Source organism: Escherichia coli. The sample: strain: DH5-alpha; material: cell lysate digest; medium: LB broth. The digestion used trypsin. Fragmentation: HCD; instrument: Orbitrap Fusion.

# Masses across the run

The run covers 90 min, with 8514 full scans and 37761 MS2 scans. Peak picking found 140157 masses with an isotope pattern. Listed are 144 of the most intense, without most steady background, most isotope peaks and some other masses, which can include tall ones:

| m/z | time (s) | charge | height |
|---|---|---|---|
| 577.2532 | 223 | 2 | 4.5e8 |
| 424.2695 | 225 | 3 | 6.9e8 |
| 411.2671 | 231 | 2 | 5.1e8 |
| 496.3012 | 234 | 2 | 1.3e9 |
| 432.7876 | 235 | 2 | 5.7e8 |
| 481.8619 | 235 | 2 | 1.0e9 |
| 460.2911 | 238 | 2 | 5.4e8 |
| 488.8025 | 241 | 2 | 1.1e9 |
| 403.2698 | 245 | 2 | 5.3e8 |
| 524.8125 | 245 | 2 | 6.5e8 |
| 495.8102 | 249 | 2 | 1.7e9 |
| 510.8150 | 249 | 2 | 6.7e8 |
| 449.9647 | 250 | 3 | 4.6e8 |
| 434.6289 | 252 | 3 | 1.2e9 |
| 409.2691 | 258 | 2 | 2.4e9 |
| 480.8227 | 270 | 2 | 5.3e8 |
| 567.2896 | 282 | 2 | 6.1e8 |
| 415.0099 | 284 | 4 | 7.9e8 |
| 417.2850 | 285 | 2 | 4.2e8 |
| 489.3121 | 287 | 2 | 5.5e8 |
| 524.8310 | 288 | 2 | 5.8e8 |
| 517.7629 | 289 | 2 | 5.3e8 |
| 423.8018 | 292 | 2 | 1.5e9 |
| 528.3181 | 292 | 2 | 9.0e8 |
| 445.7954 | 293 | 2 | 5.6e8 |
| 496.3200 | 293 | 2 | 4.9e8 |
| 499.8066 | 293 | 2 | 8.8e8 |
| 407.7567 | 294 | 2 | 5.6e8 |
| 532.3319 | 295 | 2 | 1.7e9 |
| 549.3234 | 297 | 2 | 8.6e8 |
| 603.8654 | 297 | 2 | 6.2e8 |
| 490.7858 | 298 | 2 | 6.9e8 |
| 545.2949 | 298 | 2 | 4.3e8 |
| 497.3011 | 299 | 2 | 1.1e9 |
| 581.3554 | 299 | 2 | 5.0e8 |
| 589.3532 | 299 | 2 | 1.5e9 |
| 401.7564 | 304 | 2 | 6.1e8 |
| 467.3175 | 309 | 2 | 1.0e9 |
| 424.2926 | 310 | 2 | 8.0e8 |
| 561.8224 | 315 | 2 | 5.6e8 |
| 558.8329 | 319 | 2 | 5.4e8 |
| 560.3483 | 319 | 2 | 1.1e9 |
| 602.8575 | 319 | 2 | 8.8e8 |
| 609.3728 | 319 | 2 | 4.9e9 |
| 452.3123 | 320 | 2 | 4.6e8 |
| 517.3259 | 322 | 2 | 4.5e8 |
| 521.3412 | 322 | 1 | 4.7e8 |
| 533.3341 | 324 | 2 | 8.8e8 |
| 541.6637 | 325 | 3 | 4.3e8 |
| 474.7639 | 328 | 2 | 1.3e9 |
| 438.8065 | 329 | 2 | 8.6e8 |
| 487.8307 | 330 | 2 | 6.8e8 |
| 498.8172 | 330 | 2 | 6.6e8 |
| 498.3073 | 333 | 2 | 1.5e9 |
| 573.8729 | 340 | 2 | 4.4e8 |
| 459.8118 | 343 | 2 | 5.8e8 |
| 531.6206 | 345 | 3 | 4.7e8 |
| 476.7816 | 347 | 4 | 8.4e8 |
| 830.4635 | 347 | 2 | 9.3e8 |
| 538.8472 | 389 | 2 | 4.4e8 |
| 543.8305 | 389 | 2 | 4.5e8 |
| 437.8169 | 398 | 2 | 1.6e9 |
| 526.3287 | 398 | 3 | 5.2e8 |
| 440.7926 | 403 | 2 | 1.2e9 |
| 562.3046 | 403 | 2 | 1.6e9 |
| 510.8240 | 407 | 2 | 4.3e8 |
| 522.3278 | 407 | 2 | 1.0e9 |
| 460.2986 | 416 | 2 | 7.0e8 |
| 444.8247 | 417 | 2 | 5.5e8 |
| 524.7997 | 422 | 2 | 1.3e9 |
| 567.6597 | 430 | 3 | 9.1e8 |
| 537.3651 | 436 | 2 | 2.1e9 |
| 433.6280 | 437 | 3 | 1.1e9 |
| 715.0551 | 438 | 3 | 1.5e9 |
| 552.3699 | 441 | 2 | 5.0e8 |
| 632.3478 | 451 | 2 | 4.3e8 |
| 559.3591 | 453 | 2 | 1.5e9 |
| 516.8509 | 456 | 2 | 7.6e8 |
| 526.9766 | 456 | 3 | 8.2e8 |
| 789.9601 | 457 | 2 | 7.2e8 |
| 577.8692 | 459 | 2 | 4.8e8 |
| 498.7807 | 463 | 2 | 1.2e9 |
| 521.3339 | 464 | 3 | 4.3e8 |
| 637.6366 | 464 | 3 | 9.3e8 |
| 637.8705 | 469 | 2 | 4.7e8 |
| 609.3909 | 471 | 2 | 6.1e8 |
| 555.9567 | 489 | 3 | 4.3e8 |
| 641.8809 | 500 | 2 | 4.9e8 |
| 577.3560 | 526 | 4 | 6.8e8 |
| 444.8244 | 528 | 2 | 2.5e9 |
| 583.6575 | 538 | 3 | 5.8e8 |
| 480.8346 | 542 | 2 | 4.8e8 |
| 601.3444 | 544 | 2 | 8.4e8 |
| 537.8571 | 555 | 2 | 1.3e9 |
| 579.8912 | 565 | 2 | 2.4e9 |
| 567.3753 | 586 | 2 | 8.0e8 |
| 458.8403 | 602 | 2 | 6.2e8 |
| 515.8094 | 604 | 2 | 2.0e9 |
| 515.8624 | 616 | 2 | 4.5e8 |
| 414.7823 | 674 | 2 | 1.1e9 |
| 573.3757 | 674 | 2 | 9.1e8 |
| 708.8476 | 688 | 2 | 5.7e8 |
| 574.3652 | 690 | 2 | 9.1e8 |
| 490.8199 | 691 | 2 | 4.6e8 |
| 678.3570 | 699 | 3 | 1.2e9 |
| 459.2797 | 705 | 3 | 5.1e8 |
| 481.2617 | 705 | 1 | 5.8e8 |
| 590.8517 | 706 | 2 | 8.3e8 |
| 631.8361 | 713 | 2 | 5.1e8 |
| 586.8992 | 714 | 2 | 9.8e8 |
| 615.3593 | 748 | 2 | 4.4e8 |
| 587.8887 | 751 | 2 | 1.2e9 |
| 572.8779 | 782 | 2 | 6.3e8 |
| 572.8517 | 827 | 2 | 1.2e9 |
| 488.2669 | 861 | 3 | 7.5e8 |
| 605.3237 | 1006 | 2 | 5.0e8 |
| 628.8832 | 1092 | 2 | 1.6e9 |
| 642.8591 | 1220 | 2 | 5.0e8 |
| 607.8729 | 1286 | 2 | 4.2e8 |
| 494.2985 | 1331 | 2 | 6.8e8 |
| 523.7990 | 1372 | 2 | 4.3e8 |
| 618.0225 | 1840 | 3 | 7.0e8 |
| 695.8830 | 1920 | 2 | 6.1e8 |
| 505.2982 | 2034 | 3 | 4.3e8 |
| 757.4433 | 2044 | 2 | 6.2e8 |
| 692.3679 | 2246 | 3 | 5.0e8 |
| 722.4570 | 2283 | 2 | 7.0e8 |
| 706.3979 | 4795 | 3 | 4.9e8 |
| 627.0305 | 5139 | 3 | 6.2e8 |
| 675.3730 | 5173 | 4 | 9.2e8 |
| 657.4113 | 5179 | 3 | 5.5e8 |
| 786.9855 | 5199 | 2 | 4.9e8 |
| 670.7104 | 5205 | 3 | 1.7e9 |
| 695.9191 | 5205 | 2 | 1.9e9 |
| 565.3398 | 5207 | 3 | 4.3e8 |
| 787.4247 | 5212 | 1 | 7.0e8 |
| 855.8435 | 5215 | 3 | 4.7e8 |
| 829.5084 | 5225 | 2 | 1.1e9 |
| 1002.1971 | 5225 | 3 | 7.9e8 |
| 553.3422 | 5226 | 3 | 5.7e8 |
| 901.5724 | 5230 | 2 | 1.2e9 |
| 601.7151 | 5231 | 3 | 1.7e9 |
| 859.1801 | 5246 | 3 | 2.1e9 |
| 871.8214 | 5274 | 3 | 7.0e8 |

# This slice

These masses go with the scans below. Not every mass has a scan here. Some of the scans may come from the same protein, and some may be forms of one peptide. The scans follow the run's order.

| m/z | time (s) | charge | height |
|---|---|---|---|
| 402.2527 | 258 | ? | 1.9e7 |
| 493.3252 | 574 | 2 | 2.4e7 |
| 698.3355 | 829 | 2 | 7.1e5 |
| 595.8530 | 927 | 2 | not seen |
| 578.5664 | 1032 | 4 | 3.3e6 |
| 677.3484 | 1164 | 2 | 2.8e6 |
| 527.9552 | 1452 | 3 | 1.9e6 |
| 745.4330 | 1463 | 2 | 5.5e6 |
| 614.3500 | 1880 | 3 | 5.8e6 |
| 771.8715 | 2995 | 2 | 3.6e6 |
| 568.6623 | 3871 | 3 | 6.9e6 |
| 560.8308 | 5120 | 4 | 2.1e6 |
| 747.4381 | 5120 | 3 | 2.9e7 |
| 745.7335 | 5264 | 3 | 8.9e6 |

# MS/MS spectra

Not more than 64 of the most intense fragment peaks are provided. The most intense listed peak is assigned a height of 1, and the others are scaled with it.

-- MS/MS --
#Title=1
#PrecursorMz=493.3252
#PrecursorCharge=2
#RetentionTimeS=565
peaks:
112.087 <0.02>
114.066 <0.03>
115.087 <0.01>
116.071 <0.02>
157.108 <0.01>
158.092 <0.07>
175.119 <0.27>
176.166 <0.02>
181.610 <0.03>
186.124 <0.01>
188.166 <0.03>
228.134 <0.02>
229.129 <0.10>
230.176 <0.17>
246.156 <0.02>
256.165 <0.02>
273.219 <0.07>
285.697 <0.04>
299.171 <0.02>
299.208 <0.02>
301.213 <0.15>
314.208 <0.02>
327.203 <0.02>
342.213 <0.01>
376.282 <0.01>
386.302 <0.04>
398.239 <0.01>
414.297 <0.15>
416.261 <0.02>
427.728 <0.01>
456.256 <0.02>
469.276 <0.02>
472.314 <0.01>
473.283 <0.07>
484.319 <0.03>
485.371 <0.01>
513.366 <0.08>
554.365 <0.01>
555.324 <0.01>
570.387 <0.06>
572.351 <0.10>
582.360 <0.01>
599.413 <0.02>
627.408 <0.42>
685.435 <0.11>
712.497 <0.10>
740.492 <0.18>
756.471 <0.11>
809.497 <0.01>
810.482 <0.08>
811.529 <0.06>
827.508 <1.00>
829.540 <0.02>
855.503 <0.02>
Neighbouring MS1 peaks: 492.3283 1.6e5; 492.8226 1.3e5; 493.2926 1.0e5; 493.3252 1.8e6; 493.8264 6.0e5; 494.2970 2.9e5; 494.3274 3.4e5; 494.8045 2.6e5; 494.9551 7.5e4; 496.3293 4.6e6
Best candidate: (tmt)-AIVGGIAR
Confidence: probable
Peak annotations: 175.12 (y1 +R), 246.16 (y2 +A), 416.26 (y4 +GI), 473.28 (y5 +G), 572.35 (y6 +V), 685.44 (y7 +I), 414.30 (b2 +(tmt)-AI), 513.37 (b3 +V), 570.39 (b4 +G), 627.41 (b5 +G), 740.49 (b6 +I), 811.53 (b7 +A), 157.11 (y1-H2O), 158.09 (y1-NH3), 229.13 (y2-NH3), 342.21 (y3-NH3), 456.26 (y5-NH3), 555.32 (y6-NH3), 386.30 (a2), 485.37 (a3), 599.41 (a5), 712.50 (a6), 484.32 (prec-H2O(2+)), 228.13 (internal GGI), 299.17 (internal GGIA), 327.20 (internal IVGG), 112.09 (imm R-NH3)

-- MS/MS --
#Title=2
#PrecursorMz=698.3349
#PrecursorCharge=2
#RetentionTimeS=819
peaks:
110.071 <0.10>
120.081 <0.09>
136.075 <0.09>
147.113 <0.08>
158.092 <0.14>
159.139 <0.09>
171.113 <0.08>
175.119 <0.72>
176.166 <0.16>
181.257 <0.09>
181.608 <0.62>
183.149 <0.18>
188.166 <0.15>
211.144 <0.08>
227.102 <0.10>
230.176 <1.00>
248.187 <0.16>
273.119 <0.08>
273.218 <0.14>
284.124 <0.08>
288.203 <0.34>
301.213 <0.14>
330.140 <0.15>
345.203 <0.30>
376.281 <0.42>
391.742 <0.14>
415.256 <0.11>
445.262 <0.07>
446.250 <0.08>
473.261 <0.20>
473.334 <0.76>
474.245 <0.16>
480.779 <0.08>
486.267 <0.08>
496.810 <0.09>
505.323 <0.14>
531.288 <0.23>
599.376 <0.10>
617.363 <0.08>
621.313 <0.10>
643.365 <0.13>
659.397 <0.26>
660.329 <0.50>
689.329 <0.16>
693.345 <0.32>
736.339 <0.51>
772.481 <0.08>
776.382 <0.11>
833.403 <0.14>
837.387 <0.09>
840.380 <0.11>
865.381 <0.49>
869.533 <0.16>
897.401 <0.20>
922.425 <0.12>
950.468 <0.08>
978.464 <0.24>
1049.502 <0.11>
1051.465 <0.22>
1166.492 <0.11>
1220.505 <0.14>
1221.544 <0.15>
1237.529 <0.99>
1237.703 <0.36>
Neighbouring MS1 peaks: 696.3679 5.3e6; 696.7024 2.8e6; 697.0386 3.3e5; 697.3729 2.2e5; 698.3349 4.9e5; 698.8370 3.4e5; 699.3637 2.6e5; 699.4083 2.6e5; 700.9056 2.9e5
Best candidate: (tmt)-DEFDELAGDR
Confidence: confident
Peak annotations: 175.12 (y1 +R), 531.29 (y5), 660.33 (y6 +E), 922.43 (y8 +FD), 1051.47 (y9 +E), 345.20 (b1 +(tmt)-D), 474.25 (b2 +E), 621.31 (b3 +F), 736.34 (b4 +D), 865.38 (b5 +E), 978.46 (b6 +L), 1049.50 (b7 +A), 1221.54 (b9 +GD), 158.09 (y1-NH3), 273.12 (y2-NH3), 330.14 (y3-NH3), 446.25 (a2), 837.39 (a5), 950.47 (a6), 689.33 (prec-H2O(2+)), 120.08 (imm F)

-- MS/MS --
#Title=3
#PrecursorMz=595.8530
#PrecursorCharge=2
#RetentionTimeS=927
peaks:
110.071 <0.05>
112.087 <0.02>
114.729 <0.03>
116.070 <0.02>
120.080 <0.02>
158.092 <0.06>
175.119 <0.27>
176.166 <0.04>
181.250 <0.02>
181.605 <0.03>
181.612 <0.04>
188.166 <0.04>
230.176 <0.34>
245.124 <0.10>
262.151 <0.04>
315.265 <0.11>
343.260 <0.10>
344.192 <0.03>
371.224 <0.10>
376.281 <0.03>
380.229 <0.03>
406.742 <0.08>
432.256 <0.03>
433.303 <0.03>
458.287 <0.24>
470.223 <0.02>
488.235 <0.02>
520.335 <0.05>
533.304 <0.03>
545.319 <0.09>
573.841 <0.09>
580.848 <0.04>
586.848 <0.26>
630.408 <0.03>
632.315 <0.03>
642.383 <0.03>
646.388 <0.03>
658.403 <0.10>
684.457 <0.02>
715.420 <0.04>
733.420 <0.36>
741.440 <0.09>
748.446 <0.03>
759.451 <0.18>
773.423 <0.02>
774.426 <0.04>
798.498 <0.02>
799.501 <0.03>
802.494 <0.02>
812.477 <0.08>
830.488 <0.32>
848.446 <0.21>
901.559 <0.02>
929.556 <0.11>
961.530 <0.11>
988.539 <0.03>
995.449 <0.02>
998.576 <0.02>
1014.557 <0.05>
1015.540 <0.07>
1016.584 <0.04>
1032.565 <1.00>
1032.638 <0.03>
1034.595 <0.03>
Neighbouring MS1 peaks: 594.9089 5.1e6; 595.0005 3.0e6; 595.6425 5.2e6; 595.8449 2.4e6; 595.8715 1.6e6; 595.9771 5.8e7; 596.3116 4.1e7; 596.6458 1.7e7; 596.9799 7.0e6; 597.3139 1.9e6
Best candidate: (tmt)-IDSLTAVSR
Confidence: confident
Peak annotations: 175.12 (y1 +R), 262.15 (y2 +S), 432.26 (y4 +AV), 533.30 (y5 +T), 646.39 (y6 +L), 733.42 (y7 +S), 848.45 (y8 +D), 343.26 (b1 +(tmt)-I), 458.29 (b2 +D), 545.32 (b3 +S), 658.40 (b4 +L), 759.45 (b5 +T), 830.49 (b6 +A), 929.56 (b7 +V), 1016.58 (b8 +S), 158.09 (y1-NH3), 245.12 (y2-NH3), 344.19 (y3-NH3), 715.42 (y7-H2O), 741.44 (b5-H2O), 812.48 (b6-H2O), 998.58 (b8-H2O), 315.27 (a1), 630.41 (a4), 802.49 (a6), 901.56 (a7), 586.85 (prec-H2O(2+)), 112.09 (imm R-NH3)

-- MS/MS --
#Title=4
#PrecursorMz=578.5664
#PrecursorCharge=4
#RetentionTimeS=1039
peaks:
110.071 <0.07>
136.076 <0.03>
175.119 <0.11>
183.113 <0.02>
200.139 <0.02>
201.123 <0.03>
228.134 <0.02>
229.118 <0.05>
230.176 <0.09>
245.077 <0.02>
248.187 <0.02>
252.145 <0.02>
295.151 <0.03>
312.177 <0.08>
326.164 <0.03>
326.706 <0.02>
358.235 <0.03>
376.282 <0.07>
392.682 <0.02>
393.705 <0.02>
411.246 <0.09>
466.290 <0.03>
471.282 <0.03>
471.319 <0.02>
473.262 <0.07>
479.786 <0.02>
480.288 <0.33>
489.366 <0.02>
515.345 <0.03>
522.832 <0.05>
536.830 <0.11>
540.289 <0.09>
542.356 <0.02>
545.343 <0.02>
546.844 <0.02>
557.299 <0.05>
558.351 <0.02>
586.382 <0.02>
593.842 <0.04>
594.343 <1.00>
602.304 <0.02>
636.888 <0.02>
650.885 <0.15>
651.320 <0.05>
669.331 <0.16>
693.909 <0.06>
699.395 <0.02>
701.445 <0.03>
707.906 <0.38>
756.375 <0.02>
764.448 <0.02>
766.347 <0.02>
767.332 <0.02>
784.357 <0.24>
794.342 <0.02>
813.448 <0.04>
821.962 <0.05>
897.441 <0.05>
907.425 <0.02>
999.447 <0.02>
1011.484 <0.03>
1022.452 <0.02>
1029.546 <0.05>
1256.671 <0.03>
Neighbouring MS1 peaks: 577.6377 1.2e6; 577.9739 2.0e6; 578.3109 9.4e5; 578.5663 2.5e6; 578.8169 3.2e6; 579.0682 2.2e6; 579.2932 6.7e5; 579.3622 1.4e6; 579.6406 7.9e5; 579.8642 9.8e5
Best candidate: (tmt)-QDEK(tmt)LDINIDEEVHR
Confidence: confident
Peak annotations: 175.12 (y1 +R), 312.18 (y2 +H), 411.25 (y3 +V), 540.29 (y4 +E), 669.33 (y5 +E), 784.36 (y6 +D), 392.68 (y6(2+)), 897.44 (y7 +I), 1011.48 (y8 +N), 358.24 (b1 +(tmt)-Q), 473.26 (b2 +D), 602.30 (b3 +E), 480.29 (b4(2+) +K(tmt)), 536.83 (b5(2+) +L), 594.34 (b6(2+) +D), 650.89 (b7(2+) +I), 707.91 (b8(2+) +N), 764.45 (b9(2+) +I), 821.96 (b10(2+) +D), 295.15 (y2-NH3), 651.32 (y5-H2O), 326.16 (y5-H2O(2+)), 766.35 (y6-H2O), 767.33 (y6-NH3), 471.28 (b4-H2O(2+)), 699.40 (b8-NH3(2+)), 813.45 (b10-NH3(2+)), 200.14 (internal IN-CO), 201.12 (internal LD-CO), 228.13 (internal IN), 229.12 (internal LD), 245.08 (internal DE), 586.38 (internal K(tmt)LD), 110.07 (imm H)

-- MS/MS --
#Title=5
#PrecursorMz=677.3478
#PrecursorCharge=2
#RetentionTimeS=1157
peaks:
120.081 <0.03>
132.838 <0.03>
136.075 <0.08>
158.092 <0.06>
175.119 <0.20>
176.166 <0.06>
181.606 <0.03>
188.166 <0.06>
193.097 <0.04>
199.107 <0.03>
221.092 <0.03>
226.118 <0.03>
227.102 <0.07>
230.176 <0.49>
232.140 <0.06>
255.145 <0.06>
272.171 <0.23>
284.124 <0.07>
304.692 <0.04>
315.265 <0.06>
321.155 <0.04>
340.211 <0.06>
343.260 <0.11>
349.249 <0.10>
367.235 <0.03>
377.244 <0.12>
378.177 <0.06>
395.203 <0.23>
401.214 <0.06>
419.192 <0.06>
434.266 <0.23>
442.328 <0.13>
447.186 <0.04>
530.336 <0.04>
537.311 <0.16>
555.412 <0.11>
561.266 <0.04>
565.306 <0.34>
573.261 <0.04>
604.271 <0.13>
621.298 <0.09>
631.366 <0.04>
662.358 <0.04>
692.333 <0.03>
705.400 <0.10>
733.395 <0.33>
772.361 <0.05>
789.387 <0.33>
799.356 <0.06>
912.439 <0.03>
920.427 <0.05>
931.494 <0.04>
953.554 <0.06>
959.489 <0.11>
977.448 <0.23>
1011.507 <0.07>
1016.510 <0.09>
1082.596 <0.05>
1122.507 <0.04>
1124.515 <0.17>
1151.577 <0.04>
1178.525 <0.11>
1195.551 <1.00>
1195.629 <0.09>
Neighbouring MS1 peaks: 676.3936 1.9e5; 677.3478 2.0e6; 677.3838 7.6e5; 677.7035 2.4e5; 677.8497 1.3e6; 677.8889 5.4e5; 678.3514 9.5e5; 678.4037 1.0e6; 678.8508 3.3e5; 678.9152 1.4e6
Best candidate: (tmt)-FGMPAPEGYR
Confidence: confident
Peak annotations: 175.12 (y1 +R), 395.20 (y3 +GY), 621.30 (y5 +PE), 692.33 (y6 +A), 789.39 (y7 +P), 920.43 (y8 +M), 977.45 (y9 +G), 377.24 (b1 +(tmt)-F), 434.27 (b2 +G), 565.31 (b3 +M), 662.36 (b4 +P), 733.40 (b5 +A), 959.49 (b7 +PE), 1016.51 (b8 +G), 158.09 (y1-NH3), 321.16 (y2-NH3), 378.18 (y3-NH3), 604.27 (y5-NH3), 772.36 (y7-NH3), 349.25 (a1), 537.31 (a3), 705.40 (a5), 931.49 (a7), 193.10 (internal GY-CO), 199.11 (internal PE-CO), 221.09 (internal GY), 227.10 (internal PE), 284.12 (internal PEG), 447.19 (internal PEGY), 120.08 (imm F), 136.08 (imm Y)

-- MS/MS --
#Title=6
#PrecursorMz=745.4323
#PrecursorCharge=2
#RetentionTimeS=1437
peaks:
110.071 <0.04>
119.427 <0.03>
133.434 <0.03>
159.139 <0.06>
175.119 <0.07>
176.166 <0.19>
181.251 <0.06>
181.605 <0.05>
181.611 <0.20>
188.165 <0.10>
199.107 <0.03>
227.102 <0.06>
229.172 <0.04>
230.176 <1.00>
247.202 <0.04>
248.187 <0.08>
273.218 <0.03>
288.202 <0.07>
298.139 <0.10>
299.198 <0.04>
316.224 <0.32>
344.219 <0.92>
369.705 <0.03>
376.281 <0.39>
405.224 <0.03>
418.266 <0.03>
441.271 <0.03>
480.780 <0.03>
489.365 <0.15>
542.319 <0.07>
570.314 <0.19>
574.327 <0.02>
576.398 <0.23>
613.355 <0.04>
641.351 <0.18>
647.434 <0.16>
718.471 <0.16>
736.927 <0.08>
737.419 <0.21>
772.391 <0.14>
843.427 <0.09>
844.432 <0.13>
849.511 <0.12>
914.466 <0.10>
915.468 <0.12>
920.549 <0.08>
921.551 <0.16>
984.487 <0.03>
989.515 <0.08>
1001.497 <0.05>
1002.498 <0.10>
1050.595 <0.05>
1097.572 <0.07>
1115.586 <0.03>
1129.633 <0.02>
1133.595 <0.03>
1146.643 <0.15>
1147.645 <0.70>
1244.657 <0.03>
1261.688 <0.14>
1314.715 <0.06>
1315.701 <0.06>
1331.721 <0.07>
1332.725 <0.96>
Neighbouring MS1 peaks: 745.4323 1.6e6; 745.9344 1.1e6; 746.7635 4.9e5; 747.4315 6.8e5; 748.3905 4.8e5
Best candidate: (tmt)-NPEAMAASLK(tmt)
Confidence: confident
Peak annotations: 376.28 (y1 +K(tmt)), 489.37 (y2 +L), 576.40 (y3 +S), 647.43 (y4 +A), 718.47 (y5 +A), 849.51 (y6 +M), 920.55 (y7 +A), 1146.64 (y9 +PE), 344.22 (b1 +(tmt)-N), 441.27 (b2 +P), 570.31 (b3 +E), 641.35 (b4 +A), 772.39 (b5 +M), 843.43 (b6 +A), 914.47 (b7 +A), 1001.50 (b8 +S), 1129.63 (y9-NH3), 984.49 (b8-NH3), 1097.57 (b9-NH3), 316.22 (a1), 542.32 (a3), 613.36 (a4), 736.93 (prec-NH3(2+)), 915.47 (b7 M+1)

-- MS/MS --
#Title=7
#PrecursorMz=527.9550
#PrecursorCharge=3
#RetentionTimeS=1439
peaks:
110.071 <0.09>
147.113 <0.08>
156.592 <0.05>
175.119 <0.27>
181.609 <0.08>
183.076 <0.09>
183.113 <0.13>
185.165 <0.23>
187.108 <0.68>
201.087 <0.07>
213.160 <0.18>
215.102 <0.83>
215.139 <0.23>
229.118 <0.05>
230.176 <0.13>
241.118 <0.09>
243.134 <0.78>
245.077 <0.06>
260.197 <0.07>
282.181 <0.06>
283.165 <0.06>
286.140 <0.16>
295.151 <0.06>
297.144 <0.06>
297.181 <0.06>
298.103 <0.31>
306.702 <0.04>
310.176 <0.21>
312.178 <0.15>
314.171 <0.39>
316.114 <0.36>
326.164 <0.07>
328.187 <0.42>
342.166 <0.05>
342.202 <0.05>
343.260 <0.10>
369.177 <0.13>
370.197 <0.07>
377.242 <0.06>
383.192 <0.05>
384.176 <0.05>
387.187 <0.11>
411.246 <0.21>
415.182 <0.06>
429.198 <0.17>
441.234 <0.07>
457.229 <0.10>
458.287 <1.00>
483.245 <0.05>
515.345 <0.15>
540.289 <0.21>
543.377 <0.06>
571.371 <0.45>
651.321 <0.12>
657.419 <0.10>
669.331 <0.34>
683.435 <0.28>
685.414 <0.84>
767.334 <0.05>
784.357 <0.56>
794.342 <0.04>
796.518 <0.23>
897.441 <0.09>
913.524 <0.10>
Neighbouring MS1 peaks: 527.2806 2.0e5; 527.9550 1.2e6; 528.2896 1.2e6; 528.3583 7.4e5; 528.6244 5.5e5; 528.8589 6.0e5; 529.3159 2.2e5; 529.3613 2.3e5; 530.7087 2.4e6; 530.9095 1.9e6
Against scan 4, this peptide measures about 729.39 Da lighter. The peaks in common include that scan's y1, y2, y3, y4, y5, y6 and y7.
Best candidate: (tmt)-LDINIDEEVHR
Confidence: confident
Peak annotations: 175.12 (y1 +R), 312.18 (y2 +H), 156.59 (y2(2+)), 411.25 (y3 +V), 540.29 (y4 +E), 669.33 (y5 +E), 784.36 (y6 +D), 897.44 (y7 +I), 685.41 (b4), 913.52 (b6 +ID), 295.15 (y2-NH3), 651.32 (y5-H2O), 326.16 (y5-H2O(2+)), 767.33 (y6-NH3), 110.07 (imm H)

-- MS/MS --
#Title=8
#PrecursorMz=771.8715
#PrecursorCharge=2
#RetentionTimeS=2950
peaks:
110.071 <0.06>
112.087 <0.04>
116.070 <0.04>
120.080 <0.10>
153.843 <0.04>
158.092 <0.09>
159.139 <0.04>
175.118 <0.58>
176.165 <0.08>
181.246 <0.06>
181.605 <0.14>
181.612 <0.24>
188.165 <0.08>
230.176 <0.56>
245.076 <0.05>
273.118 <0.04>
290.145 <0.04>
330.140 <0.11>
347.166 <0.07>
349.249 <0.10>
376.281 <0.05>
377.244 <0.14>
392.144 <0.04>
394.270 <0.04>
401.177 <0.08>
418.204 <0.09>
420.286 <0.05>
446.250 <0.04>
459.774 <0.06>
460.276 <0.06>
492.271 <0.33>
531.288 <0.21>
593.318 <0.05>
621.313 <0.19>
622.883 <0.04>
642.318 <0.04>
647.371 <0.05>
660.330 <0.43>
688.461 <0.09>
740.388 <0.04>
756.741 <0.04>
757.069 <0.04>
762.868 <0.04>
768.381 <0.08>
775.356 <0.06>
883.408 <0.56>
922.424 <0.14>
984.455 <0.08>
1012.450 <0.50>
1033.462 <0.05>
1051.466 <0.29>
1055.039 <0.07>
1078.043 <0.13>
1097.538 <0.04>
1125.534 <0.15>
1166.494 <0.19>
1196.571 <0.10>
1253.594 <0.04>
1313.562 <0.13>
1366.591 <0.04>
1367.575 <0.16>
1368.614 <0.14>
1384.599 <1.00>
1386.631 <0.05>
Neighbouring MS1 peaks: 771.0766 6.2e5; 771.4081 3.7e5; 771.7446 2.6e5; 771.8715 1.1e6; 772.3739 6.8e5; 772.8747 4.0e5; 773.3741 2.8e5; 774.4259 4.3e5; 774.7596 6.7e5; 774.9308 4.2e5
Relative to scan 2, the neutral mass is about 147.07 Da heavier. Shared peaks include that scan's y1, y5, y6, y8 and y9. Shifted by that mass: scan 2's b1 to 492.27 (b2 here), b2 to 621.31 (b3 here), b3 to 768.38 (b4 here), b4 to 883.41 (b5 here), b5 to 1012.45 (b6 here).
Best candidate: (tmt)-FDEFDELAGDR
Confidence: confident
Peak annotations: 175.12 (y1 +R), 290.15 (y2 +D), 347.17 (y3 +G), 418.20 (y4 +A), 531.29 (y5 +L), 660.33 (y6 +E), 775.36 (y7 +D), 922.42 (y8 +F), 1051.47 (y9 +E), 1166.49 (y10 +D), 492.27 (b2 +(tmt)-FD), 621.31 (b3 +E), 768.38 (b4 +F), 883.41 (b5 +D), 1012.45 (b6 +E), 1125.53 (b7 +L), 1196.57 (b8 +A), 1253.59 (b9 +G), 1368.61 (b10 +D), 158.09 (y1-NH3), 273.12 (y2-NH3), 330.14 (y3-NH3), 401.18 (y4-NH3), 642.32 (y6-H2O), 1033.46 (y9-H2O), 593.32 (a3), 984.46 (a6), 1097.54 (a7), 762.87 (prec-H2O(2+)), 245.08 (internal DE), 392.14 (internal DEF), 112.09 (imm R-NH3), 120.08 (imm F)

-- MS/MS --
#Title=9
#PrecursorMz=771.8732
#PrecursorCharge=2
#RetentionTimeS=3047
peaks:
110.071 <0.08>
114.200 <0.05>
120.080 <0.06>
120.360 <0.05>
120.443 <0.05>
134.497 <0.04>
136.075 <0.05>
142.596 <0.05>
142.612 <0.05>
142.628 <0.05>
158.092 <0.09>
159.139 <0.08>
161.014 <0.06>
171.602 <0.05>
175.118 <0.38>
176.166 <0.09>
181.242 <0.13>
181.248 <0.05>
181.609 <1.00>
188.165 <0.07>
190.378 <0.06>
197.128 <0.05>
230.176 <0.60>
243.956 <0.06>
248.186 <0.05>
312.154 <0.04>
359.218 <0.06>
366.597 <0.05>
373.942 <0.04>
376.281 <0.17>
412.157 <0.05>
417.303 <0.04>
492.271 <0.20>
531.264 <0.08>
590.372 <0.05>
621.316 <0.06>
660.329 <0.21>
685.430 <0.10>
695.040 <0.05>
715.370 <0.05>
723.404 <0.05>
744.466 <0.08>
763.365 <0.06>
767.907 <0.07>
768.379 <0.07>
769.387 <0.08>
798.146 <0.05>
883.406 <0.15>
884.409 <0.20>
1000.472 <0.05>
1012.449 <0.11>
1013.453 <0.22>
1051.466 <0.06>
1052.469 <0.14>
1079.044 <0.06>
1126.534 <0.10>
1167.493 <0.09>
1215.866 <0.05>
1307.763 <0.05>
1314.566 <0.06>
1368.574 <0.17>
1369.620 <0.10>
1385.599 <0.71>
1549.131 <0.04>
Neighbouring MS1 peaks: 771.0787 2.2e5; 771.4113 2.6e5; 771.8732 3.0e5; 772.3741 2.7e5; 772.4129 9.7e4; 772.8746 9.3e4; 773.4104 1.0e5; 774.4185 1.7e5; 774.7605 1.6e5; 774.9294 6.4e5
Same precursor as scan 8, but 2 min later. Recurring here: that scan's b2, b3, b4, b5, b6, y1, y6 and y9.
Best candidate: (tmt)-FDEFDELAGDR
Confidence: confident
Peak annotations: 175.12 (y1 +R), 660.33 (y6), 1051.47 (y9 +EFD), 492.27 (b2 +(tmt)-FD), 621.32 (b3 +E), 768.38 (b4 +F), 883.41 (b5 +D), 1012.45 (b6 +E), 158.09 (y1-NH3), 763.37 (prec-NH3(2+)), 120.08 (imm F)

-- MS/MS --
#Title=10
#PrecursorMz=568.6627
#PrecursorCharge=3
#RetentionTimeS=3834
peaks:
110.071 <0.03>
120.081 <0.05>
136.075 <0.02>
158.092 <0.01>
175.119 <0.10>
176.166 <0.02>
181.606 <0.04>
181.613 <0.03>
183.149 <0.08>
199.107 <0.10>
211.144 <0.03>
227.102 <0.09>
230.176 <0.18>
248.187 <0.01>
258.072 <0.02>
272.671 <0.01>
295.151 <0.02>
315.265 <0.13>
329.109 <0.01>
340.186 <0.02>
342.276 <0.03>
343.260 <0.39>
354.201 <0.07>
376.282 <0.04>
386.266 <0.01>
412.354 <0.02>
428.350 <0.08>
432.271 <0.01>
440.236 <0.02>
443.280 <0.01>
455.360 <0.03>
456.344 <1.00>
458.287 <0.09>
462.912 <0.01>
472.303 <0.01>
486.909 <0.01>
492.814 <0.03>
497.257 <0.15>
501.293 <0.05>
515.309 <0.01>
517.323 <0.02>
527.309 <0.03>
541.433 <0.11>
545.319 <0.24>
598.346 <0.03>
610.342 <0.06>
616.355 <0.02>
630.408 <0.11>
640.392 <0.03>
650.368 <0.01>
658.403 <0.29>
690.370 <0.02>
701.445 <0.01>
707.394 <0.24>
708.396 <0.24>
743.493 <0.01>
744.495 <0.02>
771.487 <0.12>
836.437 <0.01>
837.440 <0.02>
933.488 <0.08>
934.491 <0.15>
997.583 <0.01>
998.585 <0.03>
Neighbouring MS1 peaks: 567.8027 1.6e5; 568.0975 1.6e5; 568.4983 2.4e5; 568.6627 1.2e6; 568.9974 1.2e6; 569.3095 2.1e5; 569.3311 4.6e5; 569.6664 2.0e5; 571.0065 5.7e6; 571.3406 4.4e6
Best candidate: (tmt)-IDSIIPEPLGGAHR
Confidence: confident
Peak annotations: 175.12 (y1 +R), 440.24 (y4 +GAH), 497.26 (y5 +G), 610.34 (y6 +L), 707.39 (y7 +P), 354.20 (y7(2+)), 836.44 (y8 +E), 933.49 (y9 +P), 458.29 (b2 +(tmt)-ID), 545.32 (b3 +S), 658.40 (b4 +I), 771.49 (b5 +I), 997.58 (b7 +PE), 158.09 (y1-NH3), 295.15 (y2-NH3), 690.37 (y7-NH3), 527.31 (b3-H2O), 640.39 (b4-H2O), 517.32 (a3), 183.15 (internal IP-CO), 199.11 (internal PE-CO), 211.14 (internal IP), 227.10 (internal PE), 340.19 (internal IPE), 110.07 (imm H)

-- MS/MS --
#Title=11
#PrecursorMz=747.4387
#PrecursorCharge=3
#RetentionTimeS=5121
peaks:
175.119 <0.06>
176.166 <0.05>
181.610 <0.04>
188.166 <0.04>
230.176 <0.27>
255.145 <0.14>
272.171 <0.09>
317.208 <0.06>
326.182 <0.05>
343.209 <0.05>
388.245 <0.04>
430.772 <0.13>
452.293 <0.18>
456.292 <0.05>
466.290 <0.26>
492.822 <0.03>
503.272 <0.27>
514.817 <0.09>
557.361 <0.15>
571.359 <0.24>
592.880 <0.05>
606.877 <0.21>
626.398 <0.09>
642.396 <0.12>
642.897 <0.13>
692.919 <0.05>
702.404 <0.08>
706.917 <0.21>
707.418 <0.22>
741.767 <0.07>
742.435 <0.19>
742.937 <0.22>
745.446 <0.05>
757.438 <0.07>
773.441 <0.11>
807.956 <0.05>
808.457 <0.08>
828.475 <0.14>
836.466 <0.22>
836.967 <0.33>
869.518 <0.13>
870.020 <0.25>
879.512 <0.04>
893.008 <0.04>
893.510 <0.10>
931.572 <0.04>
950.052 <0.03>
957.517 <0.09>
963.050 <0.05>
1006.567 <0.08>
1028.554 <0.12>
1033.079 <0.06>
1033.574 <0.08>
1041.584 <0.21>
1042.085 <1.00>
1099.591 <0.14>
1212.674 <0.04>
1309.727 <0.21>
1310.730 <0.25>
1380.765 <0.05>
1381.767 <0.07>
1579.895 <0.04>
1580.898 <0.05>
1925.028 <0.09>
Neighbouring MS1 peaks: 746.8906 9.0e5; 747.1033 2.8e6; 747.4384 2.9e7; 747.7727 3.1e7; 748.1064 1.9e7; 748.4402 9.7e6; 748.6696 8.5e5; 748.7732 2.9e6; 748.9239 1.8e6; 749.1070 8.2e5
Best candidate: (tmt)-SADK(tmt)APLAAEAMGIIAPR
Confidence: confident
Peak annotations: 175.12 (y1 +R), 272.17 (y2 +P), 343.21 (y3 +A), 456.29 (y4 +I), 626.40 (y6 +GI), 757.44 (y7 +M), 828.48 (y8 +A), 957.52 (y9 +E), 1028.55 (y10 +A), 1099.59 (y11 +A), 1212.67 (y12 +L), 1309.73 (y13 +P), 1380.77 (y14 +A), 869.52 (y15(2+) +K(tmt)), 317.21 (b1 +(tmt)-S), 388.25 (b2 +A), 503.27 (b3 +D), 430.77 (b4(2+) +K(tmt)), 931.57 (b5 +A), 466.29 (b5(2+)), 514.82 (b6(2+) +P), 571.36 (b7(2+) +L), 606.88 (b8(2+) +A), 642.40 (b9(2+) +A), 706.92 (b10(2+) +E), 742.44 (b11(2+) +A), 807.96 (b12(2+) +M), 836.47 (b13(2+) +G), 893.01 (b14(2+) +I), 1033.57 (b17(2+) +IAP), 255.15 (y2-NH3), 326.18 (y3-NH3), 741.77 (prec-NH3(3+)), 642.90 (b9(2+) M+1), 707.42 (b10(2+) M+1), 742.94 (b11(2+) M+1), 808.46 (b12(2+) M+1), 836.97 (b13(2+) M+1), 870.02 (y15(2+) M+1), 1310.73 (y13 M+1), 1381.77 (y14 M+1)

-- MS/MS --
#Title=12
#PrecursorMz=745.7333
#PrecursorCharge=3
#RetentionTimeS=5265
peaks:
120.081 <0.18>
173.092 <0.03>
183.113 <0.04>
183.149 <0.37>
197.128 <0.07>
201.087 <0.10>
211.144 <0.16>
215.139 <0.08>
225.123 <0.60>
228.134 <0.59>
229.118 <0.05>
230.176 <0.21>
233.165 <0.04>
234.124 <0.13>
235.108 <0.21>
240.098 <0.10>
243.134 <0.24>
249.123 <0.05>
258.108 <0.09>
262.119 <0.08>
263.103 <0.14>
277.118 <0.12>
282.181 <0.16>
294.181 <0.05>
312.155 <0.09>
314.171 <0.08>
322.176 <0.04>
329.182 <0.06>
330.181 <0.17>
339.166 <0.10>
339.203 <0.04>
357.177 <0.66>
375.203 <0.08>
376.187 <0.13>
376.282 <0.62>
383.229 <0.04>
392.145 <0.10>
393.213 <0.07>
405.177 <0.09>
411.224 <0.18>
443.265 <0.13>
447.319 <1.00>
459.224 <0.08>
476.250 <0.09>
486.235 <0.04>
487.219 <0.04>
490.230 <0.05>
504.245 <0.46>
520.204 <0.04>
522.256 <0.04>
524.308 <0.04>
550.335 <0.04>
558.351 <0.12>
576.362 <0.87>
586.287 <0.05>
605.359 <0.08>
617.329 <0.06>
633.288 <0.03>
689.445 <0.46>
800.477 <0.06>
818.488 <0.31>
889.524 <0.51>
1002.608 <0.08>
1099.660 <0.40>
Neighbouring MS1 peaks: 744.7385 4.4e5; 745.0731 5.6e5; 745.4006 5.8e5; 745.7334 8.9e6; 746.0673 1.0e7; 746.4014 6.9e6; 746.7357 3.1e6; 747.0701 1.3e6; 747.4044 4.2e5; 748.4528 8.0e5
Best candidate: (ac)-SLNFLDFEQPIAELEAK(tmt)
Confidence: confident
Peak annotations: 376.28 (y1 +K(tmt)), 447.32 (y2 +A), 576.36 (y3 +E), 689.45 (y4 +L), 818.49 (y5 +E), 889.52 (y6 +A), 1002.61 (y7 +I), 1099.66 (y8 +P), 550.34 (y8(2+)), 243.13 (b2 +(ac)-SL), 357.18 (b3 +N), 504.25 (b4 +F), 617.33 (b5 +L), 558.35 (y3-H2O), 800.48 (y5-H2O), 605.36 (y9-H2O(2+)), 225.12 (b2-H2O), 339.17 (b3-H2O), 486.24 (b4-H2O), 487.22 (b4-NH3), 215.14 (a2), 329.18 (a3), 476.25 (a4), 173.09 (internal AE-CO), 183.15 (internal PI-CO), 201.09 (internal AE), 211.14 (internal PI), 228.13 (internal LN), 229.12 (internal LD), 234.12 (internal NF-CO), 235.11 (internal DF-CO), 240.10 (internal EQ-H2O), 249.12 (internal FE-CO), 258.11 (internal EQ), 262.12 (internal NF), 263.10 (internal DF), 277.12 (internal FE), 282.18 (internal PIA), 314.17 (internal IAE), 339.20 (internal QPI), 375.20 (internal LNF), 376.19 (internal FLD), 392.15 (internal DFE), 405.18 (internal FEQ), 411.22 (internal PIAE), 490.23 (internal NFLD), 520.20 (internal DFEQ), 524.31 (internal PIAEL), 120.08 (imm F)

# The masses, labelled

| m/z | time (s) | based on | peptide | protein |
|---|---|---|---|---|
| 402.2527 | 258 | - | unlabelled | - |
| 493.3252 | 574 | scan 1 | (tmt)-AIVGGIAR | accA |
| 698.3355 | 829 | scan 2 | (tmt)-DEFDELAGDR | accA |
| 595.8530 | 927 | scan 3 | (tmt)-IDSLTAVSR | accA |
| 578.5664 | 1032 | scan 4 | (tmt)-QDEK(tmt)LDINIDEEVHR | accA |
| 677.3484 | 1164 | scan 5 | (tmt)-FGMPAPEGYR | accA |
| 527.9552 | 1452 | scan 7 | (tmt)-LDINIDEEVHR | accA |
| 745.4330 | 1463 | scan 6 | (tmt)-NPEAMAASLK(tmt) | accA |
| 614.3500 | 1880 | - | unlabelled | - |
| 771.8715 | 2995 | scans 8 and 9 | (tmt)-FDEFDELAGDR | accA |
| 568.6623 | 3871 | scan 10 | (tmt)-IDSIIPEPLGGAHR | accA |
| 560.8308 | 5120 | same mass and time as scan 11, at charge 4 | (tmt)-SADK(tmt)APLAAEAMGIIAPR | accA |
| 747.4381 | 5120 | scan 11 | (tmt)-SADK(tmt)APLAAEAMGIIAPR | accA |
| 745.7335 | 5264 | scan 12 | (ac)-SLNFLDFEQPIAELEAK(tmt) | accA |

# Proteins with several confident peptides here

- Scans 1, 2, 3, 4, 5, 6, 7, 8, 9, 10, 11 and 12: 11 peptides of Acetyl-coenzyme A carboxylase carboxyl transferase subunit alpha (accA, P0ABD6). These scans cover residues 2-42, 83-93, 100-107, 132-141, 240-257 and 264-287 of its 319 residues.